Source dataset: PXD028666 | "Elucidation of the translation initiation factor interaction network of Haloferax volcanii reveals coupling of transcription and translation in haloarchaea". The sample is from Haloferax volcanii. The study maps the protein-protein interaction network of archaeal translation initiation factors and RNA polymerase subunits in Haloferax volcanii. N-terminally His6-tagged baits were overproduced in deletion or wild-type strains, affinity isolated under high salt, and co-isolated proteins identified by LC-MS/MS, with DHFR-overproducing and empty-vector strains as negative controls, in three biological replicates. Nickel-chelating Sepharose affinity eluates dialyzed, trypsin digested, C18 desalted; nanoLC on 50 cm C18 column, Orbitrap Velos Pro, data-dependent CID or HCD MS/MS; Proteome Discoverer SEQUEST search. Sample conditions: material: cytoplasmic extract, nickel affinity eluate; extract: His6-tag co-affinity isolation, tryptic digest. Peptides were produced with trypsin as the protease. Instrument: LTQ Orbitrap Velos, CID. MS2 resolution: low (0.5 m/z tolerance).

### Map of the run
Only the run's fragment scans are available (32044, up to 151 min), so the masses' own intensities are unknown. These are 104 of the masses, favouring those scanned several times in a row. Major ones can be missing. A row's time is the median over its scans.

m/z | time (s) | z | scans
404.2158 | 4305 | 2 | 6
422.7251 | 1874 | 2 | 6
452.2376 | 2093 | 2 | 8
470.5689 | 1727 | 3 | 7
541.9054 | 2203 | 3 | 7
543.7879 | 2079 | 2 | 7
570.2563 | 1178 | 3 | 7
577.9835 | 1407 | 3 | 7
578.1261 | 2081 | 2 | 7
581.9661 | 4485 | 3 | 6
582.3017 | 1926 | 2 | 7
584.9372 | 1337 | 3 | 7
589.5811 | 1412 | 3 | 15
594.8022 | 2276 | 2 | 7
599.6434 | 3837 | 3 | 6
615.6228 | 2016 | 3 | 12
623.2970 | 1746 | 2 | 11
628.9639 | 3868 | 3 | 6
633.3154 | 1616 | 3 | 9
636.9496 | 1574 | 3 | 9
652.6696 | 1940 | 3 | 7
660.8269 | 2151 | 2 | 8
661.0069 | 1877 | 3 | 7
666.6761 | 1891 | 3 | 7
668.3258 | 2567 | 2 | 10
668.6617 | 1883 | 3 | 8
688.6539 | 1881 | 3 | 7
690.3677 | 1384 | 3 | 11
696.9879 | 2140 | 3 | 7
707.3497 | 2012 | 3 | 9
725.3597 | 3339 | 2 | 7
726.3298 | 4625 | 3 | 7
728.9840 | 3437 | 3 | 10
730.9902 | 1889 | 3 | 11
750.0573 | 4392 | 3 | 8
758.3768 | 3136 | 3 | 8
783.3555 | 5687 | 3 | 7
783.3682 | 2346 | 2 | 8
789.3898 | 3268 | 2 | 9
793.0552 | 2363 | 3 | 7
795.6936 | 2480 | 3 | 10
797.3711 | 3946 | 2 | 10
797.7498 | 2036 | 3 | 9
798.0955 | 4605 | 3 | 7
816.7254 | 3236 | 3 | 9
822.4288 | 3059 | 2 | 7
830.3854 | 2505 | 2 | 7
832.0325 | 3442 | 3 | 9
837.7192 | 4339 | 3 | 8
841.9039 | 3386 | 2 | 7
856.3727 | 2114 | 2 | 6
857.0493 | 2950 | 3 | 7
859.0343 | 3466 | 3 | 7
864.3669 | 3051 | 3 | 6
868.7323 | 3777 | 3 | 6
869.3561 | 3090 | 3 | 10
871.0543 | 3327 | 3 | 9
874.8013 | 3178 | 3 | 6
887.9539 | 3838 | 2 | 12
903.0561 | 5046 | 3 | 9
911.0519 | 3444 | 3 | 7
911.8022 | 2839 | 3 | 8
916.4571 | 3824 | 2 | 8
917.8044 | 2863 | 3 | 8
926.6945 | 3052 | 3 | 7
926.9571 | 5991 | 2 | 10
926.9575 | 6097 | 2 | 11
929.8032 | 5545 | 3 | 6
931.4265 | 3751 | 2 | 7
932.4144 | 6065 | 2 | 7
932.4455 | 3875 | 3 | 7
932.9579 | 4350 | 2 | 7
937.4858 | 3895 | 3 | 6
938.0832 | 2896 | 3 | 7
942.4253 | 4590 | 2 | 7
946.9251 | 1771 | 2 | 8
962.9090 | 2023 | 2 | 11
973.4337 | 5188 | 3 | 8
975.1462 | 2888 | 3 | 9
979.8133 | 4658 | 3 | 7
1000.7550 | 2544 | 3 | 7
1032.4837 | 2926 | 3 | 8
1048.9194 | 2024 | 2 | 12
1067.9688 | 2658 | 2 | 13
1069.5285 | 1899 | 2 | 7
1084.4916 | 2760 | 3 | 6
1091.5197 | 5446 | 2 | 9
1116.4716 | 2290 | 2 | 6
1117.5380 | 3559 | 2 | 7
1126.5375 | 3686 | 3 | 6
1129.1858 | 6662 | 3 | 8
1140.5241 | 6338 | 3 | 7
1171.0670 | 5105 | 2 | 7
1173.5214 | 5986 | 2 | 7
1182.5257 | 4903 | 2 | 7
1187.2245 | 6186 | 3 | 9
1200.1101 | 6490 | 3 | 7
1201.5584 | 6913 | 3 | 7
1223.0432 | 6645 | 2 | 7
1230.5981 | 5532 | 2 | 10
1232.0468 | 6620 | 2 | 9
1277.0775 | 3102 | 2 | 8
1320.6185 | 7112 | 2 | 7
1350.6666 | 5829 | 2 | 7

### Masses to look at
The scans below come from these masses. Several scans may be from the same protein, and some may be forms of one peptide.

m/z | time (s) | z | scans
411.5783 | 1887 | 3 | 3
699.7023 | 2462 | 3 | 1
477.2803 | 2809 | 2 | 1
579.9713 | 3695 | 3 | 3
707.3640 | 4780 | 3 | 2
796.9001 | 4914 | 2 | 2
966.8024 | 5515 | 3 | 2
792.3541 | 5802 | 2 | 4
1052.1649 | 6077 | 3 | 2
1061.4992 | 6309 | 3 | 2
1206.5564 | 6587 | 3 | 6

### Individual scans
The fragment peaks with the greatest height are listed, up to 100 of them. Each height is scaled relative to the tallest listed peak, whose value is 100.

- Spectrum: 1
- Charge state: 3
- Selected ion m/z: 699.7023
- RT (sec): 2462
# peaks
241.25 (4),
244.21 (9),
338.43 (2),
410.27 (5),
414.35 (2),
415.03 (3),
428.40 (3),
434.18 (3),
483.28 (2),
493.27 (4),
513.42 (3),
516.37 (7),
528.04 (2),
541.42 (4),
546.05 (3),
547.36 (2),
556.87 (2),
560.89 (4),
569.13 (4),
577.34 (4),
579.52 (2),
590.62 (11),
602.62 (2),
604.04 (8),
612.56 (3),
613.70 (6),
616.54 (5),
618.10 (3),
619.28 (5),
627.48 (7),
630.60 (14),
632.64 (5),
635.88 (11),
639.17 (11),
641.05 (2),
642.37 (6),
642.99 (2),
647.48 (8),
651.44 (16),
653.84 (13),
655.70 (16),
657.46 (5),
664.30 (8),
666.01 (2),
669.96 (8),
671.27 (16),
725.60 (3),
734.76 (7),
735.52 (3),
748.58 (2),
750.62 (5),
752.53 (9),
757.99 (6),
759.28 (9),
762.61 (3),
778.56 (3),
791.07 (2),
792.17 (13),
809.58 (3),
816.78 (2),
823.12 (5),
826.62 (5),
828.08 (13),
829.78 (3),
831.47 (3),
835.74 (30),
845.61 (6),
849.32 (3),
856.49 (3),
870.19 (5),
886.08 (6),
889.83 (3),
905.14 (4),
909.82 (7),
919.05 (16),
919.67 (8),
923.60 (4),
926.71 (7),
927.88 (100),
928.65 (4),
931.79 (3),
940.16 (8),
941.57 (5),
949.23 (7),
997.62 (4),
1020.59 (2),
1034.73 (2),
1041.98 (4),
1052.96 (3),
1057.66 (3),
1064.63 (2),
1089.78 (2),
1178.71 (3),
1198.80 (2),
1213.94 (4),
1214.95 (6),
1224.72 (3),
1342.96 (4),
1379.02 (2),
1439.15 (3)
Putative peptide: SITGSALNKGQGVKGPSSPSPQ
Confidence: 99%
Lower-ranked matches: none
Marked peaks: 927.88 -> b20 2+; 835.74 -> b18 2+; 651.44 -> b21 3+; 671.27 -> b14 2+; 792.17 -> b17 2+; 244.21 -> y2; 949.23 -> y20 2+; 870.19 -> y18 2+; 1057.66 -> b11; 748.58 -> b16 2+

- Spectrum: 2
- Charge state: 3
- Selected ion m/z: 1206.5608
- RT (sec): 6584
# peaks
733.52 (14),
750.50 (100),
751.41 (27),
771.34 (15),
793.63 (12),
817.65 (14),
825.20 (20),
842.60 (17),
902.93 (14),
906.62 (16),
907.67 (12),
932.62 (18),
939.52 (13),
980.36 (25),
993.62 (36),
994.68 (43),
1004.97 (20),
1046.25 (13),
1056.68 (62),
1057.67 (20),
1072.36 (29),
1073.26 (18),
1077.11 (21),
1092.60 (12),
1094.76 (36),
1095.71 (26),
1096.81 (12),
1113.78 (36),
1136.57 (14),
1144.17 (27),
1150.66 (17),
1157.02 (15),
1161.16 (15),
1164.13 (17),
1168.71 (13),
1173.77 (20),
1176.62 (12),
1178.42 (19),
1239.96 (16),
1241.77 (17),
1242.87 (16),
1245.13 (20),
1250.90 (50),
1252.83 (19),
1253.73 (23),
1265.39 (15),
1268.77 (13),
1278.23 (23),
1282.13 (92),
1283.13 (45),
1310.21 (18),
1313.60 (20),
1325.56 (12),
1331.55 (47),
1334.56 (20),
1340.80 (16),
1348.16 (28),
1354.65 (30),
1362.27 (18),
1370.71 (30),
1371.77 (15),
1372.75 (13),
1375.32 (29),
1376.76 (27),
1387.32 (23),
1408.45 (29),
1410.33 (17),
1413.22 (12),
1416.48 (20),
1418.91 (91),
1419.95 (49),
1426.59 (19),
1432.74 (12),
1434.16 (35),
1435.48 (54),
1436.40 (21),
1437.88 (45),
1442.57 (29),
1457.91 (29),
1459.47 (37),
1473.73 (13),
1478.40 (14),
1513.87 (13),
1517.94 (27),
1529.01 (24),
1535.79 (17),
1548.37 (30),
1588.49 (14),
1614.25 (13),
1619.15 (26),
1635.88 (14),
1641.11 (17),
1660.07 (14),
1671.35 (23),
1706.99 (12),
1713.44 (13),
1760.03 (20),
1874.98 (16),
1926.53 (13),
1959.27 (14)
Putative peptide: IGVIDASDADVGGDGSVDDSLTTSEFTSGVSSSNSIR
Confidence: 85%
Lower-ranked matches: none
Marked peaks: 750.50 -> y7; 1056.68 -> b11; 1331.55 -> y27 2+; 1094.76 -> y11; 993.62 -> y10; 1113.78 -> b12; 1370.71 -> y13; 1457.91 -> y14; 751.41 -> y7 M+1; 1095.71 -> y11 M+1; 980.36 -> b21 2+; 1529.01 -> b17; 1057.67 -> b11 M+1; 1241.77 -> y12; 842.60 -> b9; 1242.87 -> y12 M+1; 906.62 -> y9; 1371.77 -> y13 M+1; 1478.40 -> b31 2+; 1660.07 -> y16; 733.52 -> y7-NH3; 939.52 -> b10-H2O; 907.67 -> y9 M+1

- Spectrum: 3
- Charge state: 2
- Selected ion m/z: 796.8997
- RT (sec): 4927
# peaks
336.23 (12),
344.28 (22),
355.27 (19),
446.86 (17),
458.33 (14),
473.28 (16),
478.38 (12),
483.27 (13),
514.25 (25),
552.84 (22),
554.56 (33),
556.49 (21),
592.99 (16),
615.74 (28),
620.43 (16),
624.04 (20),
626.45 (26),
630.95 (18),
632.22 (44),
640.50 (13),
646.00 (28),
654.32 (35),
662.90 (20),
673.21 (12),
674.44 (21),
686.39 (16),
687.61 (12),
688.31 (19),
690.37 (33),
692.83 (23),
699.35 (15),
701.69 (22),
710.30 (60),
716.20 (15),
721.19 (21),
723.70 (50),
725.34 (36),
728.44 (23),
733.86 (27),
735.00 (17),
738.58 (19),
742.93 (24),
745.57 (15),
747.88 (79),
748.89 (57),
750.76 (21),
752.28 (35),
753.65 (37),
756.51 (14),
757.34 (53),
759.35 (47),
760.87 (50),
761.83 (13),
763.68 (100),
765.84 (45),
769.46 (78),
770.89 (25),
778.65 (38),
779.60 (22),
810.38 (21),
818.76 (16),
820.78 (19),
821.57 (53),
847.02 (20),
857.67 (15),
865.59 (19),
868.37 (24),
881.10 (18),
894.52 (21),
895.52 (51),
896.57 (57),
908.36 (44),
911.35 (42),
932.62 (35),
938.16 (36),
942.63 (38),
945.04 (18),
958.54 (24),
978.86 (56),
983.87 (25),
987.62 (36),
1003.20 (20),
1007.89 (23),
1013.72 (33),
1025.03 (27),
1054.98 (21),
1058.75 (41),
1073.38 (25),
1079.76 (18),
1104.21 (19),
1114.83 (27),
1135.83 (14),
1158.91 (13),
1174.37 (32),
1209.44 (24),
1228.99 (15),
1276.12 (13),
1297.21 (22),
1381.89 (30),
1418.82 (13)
Putative peptide: SIEQQIADQYIER
Confidence: 50%
Lower-ranked matches: none
Marked peaks: 632.22 -> y10 2+; 753.65 -> y12 2+; 868.37 -> b8-NH3; 894.52 -> y7; 699.35 -> b6; 458.33 -> b4; 1418.82 -> b12

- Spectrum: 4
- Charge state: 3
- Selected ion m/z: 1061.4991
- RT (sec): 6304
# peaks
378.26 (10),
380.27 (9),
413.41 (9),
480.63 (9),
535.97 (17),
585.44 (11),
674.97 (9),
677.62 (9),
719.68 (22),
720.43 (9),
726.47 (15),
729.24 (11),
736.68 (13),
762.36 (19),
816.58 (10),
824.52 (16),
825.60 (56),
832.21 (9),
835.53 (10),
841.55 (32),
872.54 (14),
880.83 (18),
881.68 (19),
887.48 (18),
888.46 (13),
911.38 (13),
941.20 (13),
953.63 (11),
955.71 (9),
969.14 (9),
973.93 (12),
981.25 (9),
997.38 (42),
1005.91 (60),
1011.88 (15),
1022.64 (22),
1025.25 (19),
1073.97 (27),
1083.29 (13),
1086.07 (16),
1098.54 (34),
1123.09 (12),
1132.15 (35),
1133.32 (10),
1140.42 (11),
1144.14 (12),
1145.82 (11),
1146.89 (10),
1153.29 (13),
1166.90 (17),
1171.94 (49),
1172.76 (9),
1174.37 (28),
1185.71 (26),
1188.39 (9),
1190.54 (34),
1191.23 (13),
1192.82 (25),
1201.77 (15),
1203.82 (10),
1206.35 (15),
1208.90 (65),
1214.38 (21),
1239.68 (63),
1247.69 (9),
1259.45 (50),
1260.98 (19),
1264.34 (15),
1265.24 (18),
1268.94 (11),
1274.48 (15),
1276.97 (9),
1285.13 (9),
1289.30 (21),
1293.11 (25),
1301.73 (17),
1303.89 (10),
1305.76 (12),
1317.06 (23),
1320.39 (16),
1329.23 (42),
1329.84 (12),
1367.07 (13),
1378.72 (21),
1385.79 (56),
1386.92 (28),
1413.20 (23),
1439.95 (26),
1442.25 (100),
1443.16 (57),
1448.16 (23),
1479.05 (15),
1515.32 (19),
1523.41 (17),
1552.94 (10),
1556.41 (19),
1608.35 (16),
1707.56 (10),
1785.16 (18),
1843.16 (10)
Putative peptide: HYILENAFWETEPDIQETDSQRAFSR
Confidence: 70%
Lower-ranked matches: none
Marked peaks: 825.60 -> y14 2+; 1171.94 -> y19 2+; 841.55 -> b7; 1265.24 -> b21-H2O 2+; 1523.41 -> y25 2+; 1166.90 -> b19 2+; 1264.34 -> y21 2+

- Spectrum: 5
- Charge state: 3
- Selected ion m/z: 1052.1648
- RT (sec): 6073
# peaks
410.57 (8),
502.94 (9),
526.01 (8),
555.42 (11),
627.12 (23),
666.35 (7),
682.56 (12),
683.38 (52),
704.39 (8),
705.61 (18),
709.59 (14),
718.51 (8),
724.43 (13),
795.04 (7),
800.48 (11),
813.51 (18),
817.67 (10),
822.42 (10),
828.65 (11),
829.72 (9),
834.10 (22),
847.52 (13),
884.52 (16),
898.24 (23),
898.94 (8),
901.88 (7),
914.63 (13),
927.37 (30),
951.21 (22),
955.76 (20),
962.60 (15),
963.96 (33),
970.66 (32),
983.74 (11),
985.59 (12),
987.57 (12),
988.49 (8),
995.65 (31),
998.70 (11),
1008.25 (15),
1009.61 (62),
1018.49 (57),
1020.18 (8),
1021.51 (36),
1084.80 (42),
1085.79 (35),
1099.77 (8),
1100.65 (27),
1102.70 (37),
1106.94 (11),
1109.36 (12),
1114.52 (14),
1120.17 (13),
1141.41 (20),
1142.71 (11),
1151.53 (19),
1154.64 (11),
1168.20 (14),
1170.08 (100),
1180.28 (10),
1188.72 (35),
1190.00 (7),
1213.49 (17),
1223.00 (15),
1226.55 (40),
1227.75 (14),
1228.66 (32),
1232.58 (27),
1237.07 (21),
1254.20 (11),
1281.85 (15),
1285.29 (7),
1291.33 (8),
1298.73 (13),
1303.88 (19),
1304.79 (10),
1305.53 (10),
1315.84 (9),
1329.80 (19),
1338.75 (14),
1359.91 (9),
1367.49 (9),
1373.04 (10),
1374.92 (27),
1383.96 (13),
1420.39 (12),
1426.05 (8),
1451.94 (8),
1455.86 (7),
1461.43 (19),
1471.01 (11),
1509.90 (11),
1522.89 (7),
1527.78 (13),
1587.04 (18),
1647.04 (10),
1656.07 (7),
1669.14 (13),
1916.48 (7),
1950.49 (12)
Putative peptide: NTTEEEIGLLMAGERPDAGATDAEPPVGDAK
Confidence: 99%
Lower-ranked matches: none
Marked peaks: 683.38 -> y7; 1084.80 -> y22 2+; 1226.55 -> y25 2+; 927.37 -> y19 2+; 1100.65 -> b10; 834.10 -> y17 2+; 1141.41 -> y23 2+; 1213.49 -> b11-H2O; 962.60 -> y20 2+; 1298.73 -> y14; 987.57 -> b9; 998.70 -> y10; 704.39 -> b6; 1099.77 -> y11; 988.49 -> b9 M+1; 1285.29 -> b25 2+; 666.35 -> y7-NH3

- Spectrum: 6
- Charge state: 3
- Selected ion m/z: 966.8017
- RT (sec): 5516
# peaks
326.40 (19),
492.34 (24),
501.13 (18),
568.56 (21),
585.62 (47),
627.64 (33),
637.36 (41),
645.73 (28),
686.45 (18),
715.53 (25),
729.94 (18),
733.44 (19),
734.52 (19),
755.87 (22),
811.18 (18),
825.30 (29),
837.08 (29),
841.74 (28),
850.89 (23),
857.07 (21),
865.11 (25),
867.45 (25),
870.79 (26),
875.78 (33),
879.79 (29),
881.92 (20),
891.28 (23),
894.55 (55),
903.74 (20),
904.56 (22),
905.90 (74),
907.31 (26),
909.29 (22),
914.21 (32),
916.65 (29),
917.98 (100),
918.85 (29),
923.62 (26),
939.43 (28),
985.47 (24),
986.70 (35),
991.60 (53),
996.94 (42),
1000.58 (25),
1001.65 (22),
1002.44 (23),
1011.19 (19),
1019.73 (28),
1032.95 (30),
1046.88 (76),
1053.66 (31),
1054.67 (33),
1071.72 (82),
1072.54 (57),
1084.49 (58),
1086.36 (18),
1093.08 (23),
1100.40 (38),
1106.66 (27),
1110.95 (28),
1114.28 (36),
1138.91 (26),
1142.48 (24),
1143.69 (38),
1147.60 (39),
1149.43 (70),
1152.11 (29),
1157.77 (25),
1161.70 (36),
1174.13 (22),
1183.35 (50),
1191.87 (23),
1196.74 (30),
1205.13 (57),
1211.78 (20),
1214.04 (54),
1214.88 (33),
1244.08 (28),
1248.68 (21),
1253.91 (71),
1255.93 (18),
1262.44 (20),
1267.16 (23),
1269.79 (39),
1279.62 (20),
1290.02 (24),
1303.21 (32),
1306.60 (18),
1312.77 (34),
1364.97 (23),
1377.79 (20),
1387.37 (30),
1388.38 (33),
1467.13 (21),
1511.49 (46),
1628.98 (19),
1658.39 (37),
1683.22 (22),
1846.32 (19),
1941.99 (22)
Putative peptide: VVRDDEGNDAFAVGTVTVHWKEPVEE
Confidence: 99%
Lower-ranked matches: none
Marked peaks: 1071.72 -> b10; 1253.91 -> y10; 1149.43 -> b21 2+; 1072.54 -> b10 M+1; 1214.04 -> b22 2+; 585.62 -> b5; 627.64 -> y10 2+; 1054.67 -> b10-NH3; 1053.66 -> y8; 916.65 -> y7; 645.73 -> b12 2+; 923.62 -> b18 2+; 1000.58 -> b9; 1157.77 -> y21 2+; 865.11 -> b17-H2O 2+; 1093.08 -> y20 2+; 568.56 -> b5-NH3; 1262.44 -> b23 2+; 501.13 -> b9 2+

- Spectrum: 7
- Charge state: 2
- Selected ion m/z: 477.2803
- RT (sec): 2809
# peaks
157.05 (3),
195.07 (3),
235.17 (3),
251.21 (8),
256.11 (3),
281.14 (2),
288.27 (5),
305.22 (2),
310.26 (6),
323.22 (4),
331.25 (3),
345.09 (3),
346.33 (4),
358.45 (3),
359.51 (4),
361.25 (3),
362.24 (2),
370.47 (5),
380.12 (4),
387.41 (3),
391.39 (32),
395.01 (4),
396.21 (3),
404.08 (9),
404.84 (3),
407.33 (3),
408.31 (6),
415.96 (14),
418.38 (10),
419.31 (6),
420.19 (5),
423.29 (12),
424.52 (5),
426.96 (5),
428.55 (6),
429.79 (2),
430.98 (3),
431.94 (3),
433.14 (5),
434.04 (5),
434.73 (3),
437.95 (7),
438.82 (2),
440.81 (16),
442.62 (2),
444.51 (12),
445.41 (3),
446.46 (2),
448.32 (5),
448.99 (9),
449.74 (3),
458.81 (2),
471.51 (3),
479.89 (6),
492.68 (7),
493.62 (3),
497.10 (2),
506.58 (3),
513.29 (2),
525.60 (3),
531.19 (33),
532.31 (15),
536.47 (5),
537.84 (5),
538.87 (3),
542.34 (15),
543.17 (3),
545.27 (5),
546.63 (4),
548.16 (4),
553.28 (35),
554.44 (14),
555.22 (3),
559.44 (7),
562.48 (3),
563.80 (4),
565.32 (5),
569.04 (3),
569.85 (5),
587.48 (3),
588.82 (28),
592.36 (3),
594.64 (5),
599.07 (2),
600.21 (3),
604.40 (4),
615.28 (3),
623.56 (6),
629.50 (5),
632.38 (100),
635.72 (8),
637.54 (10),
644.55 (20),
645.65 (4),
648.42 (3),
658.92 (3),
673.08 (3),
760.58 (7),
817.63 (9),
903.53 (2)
Putative peptide: TAHILSVGR
Confidence: 90%
Lower-ranked matches: none
Marked peaks: 531.19 -> y5; 391.39 -> y7 2+; 644.55 -> y6; 532.31 -> y5 M+1; 423.29 -> b4; 418.38 -> y4; 310.26 -> b3; 623.56 -> b6; 536.47 -> b5; 645.65 -> y6 M+1; 331.25 -> y3

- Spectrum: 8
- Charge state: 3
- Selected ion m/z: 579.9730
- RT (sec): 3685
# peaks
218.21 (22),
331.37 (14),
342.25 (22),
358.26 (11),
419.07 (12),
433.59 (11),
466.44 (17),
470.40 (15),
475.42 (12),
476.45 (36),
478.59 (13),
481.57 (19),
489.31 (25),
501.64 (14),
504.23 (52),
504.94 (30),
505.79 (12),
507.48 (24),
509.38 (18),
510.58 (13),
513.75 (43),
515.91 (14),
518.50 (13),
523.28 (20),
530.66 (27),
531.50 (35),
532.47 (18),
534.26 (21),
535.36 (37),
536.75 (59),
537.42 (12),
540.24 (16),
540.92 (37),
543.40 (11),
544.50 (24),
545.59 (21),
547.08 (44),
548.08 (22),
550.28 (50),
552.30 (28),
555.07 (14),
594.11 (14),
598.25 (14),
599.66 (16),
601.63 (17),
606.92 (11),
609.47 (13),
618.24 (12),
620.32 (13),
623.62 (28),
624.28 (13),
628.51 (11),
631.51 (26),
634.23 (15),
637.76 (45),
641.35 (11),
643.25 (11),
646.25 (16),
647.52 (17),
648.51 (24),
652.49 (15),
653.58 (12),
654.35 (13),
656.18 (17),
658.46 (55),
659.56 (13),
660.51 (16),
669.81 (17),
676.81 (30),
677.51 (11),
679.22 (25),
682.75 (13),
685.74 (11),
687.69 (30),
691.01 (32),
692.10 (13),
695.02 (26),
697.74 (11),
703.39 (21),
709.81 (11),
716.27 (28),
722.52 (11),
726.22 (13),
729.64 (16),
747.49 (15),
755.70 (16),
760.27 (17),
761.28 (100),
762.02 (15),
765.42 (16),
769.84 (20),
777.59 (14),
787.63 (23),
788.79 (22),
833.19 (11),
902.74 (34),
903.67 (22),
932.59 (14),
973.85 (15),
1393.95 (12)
Putative peptide: [Acetyl]-MLSAEEKAAVTSLFAK
Confidence: 95%
Lower-ranked matches: none
Marked peaks: 761.28 -> b14 2+; 536.75 -> b10 2+; 687.69 -> b13 2+; 218.21 -> y2; 703.39 -> b6; 647.52 -> y12 2+; 765.42 -> y7; 518.50 -> y10 2+; 419.07 -> y8 2+

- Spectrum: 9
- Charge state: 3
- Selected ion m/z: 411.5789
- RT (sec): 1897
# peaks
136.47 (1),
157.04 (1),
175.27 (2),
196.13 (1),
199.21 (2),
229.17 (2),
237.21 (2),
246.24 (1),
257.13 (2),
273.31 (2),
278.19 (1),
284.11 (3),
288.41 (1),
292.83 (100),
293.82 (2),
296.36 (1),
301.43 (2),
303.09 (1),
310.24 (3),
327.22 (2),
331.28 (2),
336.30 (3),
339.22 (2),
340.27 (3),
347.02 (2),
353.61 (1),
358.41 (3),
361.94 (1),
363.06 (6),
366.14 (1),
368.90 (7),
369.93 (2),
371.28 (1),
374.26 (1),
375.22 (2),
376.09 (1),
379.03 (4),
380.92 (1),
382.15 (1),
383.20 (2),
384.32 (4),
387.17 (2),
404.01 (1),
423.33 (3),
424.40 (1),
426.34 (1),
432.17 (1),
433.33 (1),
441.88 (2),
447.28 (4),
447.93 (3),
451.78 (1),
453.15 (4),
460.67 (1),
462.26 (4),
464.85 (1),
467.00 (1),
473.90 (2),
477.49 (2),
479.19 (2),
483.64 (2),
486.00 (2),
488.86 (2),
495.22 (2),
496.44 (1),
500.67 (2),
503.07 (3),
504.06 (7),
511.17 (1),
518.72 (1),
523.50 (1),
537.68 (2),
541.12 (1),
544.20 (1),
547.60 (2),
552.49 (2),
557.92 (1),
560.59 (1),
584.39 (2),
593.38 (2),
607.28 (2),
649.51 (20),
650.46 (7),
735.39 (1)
Putative peptide: LIIHGDPGVRR
Confidence: 99%
Lower-ranked matches: none
Marked peaks: 292.83 -> y5 2+; 649.51 -> b6; 504.06 -> y9 2+; 650.46 -> b6 M+1; 379.03 -> y7 2+; 447.28 -> y8 2+; 340.27 -> b3; 175.27 -> y1; 584.39 -> y5

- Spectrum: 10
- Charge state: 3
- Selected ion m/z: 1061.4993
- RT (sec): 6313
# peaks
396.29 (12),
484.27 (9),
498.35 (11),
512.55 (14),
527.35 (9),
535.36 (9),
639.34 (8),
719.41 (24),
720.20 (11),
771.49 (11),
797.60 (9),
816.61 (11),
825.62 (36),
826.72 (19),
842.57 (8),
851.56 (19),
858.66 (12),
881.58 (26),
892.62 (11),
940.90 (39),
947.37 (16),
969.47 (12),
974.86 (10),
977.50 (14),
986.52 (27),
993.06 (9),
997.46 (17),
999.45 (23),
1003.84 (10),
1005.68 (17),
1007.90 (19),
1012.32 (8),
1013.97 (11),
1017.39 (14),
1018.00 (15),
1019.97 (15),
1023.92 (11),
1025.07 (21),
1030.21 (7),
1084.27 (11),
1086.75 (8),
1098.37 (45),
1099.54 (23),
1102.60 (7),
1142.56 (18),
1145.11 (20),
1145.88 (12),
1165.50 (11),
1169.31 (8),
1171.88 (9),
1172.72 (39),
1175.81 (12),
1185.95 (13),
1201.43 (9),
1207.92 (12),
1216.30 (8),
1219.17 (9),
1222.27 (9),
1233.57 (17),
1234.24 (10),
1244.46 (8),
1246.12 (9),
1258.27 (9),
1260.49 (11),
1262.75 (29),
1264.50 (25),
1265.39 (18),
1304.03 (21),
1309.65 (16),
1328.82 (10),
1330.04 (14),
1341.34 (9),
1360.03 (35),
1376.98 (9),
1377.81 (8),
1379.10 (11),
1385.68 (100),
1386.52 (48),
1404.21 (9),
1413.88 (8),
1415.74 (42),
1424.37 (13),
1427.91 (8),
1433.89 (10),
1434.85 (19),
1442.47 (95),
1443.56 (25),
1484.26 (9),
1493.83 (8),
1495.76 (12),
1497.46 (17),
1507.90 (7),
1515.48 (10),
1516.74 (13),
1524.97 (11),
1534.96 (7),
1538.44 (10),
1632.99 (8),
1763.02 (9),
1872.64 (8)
Putative peptide: HYILENAFWETEPDIQETDSQRAFSR
Confidence: 90%
Lower-ranked matches: none
Marked peaks: 1098.37 -> y18 2+; 940.90 -> y16 2+; 825.62 -> y14 2+; 719.41 -> y12 2+; 851.56 -> y7; 1516.74 -> b12-NH3; 396.29 -> b3-H2O; 1328.82 -> y22 2+; 1171.88 -> y19 2+; 527.35 -> b4; 639.34 -> b5-NH3

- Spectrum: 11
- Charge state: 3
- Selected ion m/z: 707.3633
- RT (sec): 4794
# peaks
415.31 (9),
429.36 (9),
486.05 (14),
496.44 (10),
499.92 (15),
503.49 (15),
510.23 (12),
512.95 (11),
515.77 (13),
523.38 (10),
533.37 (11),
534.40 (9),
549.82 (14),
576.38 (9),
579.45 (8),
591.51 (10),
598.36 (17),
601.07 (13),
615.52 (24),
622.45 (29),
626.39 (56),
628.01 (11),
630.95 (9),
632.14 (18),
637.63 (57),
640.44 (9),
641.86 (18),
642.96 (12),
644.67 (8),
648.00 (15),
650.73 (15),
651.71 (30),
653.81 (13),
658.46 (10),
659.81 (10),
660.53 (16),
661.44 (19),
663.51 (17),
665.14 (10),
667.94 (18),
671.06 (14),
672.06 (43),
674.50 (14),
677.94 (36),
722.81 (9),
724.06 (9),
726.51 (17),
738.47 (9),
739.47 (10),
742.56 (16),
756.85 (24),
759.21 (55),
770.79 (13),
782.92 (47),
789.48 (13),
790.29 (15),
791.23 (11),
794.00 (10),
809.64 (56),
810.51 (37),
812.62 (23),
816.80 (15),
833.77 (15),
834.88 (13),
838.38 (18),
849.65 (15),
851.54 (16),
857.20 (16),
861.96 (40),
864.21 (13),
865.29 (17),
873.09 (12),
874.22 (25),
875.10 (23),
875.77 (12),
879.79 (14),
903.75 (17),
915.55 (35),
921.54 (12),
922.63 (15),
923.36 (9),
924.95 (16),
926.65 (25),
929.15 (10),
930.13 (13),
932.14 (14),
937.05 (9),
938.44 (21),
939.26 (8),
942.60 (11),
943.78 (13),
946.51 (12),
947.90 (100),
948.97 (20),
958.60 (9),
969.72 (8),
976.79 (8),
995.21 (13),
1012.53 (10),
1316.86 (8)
Putative peptide: LSATDN[Deamidated]RGVPAVSDVSFDIR
Confidence: 45%
Lower-ranked matches: LSATDNRGVPAVSDVSFDIR with an M+1 precursor, probability 30%
The 1 Da shift has two readings: isotope or deamidation.
Marked peaks, assuming the first: 637.63 -> y5; 626.39 -> b13-H2O 2+; 759.21 -> b7 or y14 2+; 915.55 -> b9; 938.44 -> y8; 851.54 -> y7; 742.56 -> b15 2+; 924.95 -> y17 2+; 1012.53 -> b10; 939.26 -> y8 M+1

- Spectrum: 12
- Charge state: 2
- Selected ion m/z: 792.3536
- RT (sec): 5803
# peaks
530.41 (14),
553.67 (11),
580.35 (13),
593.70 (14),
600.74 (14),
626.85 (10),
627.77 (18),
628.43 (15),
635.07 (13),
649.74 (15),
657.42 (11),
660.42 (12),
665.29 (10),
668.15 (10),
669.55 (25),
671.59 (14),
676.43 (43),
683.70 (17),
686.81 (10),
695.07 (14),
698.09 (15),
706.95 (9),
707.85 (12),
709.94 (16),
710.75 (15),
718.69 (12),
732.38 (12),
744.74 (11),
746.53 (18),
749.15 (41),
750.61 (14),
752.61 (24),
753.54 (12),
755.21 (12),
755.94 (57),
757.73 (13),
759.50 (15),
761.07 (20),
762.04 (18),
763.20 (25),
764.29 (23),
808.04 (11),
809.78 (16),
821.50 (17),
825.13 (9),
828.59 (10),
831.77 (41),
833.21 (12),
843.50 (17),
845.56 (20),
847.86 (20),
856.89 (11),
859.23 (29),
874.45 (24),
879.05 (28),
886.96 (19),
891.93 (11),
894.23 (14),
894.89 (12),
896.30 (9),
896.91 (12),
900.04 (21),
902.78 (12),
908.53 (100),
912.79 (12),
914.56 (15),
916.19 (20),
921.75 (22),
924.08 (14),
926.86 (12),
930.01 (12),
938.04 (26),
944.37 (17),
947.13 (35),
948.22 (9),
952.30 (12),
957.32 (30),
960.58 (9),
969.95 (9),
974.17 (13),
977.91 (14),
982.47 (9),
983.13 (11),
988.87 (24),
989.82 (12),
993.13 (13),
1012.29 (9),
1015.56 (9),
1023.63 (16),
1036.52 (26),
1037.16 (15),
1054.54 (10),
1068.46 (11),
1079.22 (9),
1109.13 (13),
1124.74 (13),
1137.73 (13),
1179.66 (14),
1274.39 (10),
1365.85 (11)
Putative peptide: AVFETQPGDAYWAE
Confidence: 40%
Lower-ranked matches: none
Marked peaks: 908.53 -> y8; 676.43 -> b6; 1036.52 -> y9; 530.41 -> b5-H2O; 1179.66 -> b11; 1137.73 -> y10

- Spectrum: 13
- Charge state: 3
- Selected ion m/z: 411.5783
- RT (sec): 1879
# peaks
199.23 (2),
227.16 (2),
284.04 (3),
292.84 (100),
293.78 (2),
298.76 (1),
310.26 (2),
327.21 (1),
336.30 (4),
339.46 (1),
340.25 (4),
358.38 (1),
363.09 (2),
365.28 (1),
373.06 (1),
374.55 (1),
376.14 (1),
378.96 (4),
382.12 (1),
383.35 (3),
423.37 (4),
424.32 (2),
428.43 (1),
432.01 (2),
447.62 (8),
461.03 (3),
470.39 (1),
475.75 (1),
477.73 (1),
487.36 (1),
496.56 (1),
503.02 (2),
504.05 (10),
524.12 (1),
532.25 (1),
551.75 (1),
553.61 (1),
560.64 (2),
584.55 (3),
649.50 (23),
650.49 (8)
The same precursor as scan 9 and at about the same time. The peaks in common include that scan's b3, b6, y5, y5 2+, y7 2+, y8 2+ and y9 2+.
Putative peptide: LIIHGDPGVRR
Confidence: 99%
Lower-ranked matches: none
Marked peaks: 292.84 -> y5 2+; 649.50 -> b6; 504.05 -> y9 2+; 650.49 -> b6 M+1; 447.62 -> y8 2+; 378.96 -> y7 2+; 340.25 -> b3; 584.55 -> y5

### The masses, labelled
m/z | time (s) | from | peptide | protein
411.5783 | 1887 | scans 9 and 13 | LIIHGDPGVRR | Uncharacterized protein (A0A558G7Y0)
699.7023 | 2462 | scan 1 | SITGSALNKGQGVKGPSSPSPQ | lonB
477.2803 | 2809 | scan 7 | TAHILSVGR | csg
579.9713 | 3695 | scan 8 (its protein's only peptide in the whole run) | [Acetyl]-MLSAEEKAAVTSLFAK | Hemoglobin fetal subunit beta (P02081) of Bos taurus (or a close relative), a contaminant (rests on one peptide)
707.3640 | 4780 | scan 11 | LSATDN[Deamidated]RGVPAVSDVSFDIR (only a guess) | ABC transporter ATP-binding protein (A0A8T5CIG9), if the peptide is right
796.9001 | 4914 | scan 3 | SIEQQIADQYIER (uncertain) | lonB, if the peptide is right
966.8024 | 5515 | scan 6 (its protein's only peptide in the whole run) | VVRDDEGNDAFAVGTVTVHWKEPVEE | Uncharacterized protein (A0A558GCF6) (rests on one peptide)
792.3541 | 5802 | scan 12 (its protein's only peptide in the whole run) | AVFETQPGDAYWAE (only a guess) | Sugar phosphate isomerase/epimerase (A0A8T5CK75), if the peptide is right (rests on one peptide)
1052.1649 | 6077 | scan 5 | NTTEEEIGLLMAGERPDAGATDAEPPVGDAK | ABC transporter ATP-binding protein (A0A8T5CIG9)
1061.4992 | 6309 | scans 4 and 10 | HYILENAFWETEPDIQETDSQRAFSR | DUF262 domain-containing protein (A0A8T5CS37)
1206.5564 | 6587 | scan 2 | IGVIDASDADVGGDGSVDDSLTTSEFTSGVSSSNSIR | csg

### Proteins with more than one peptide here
- Scans 2 and 7: 2 peptides of Cell surface glycoprotein (csg, P25062). These scans cover residues 468-504 and 580-588 of its 827 residues.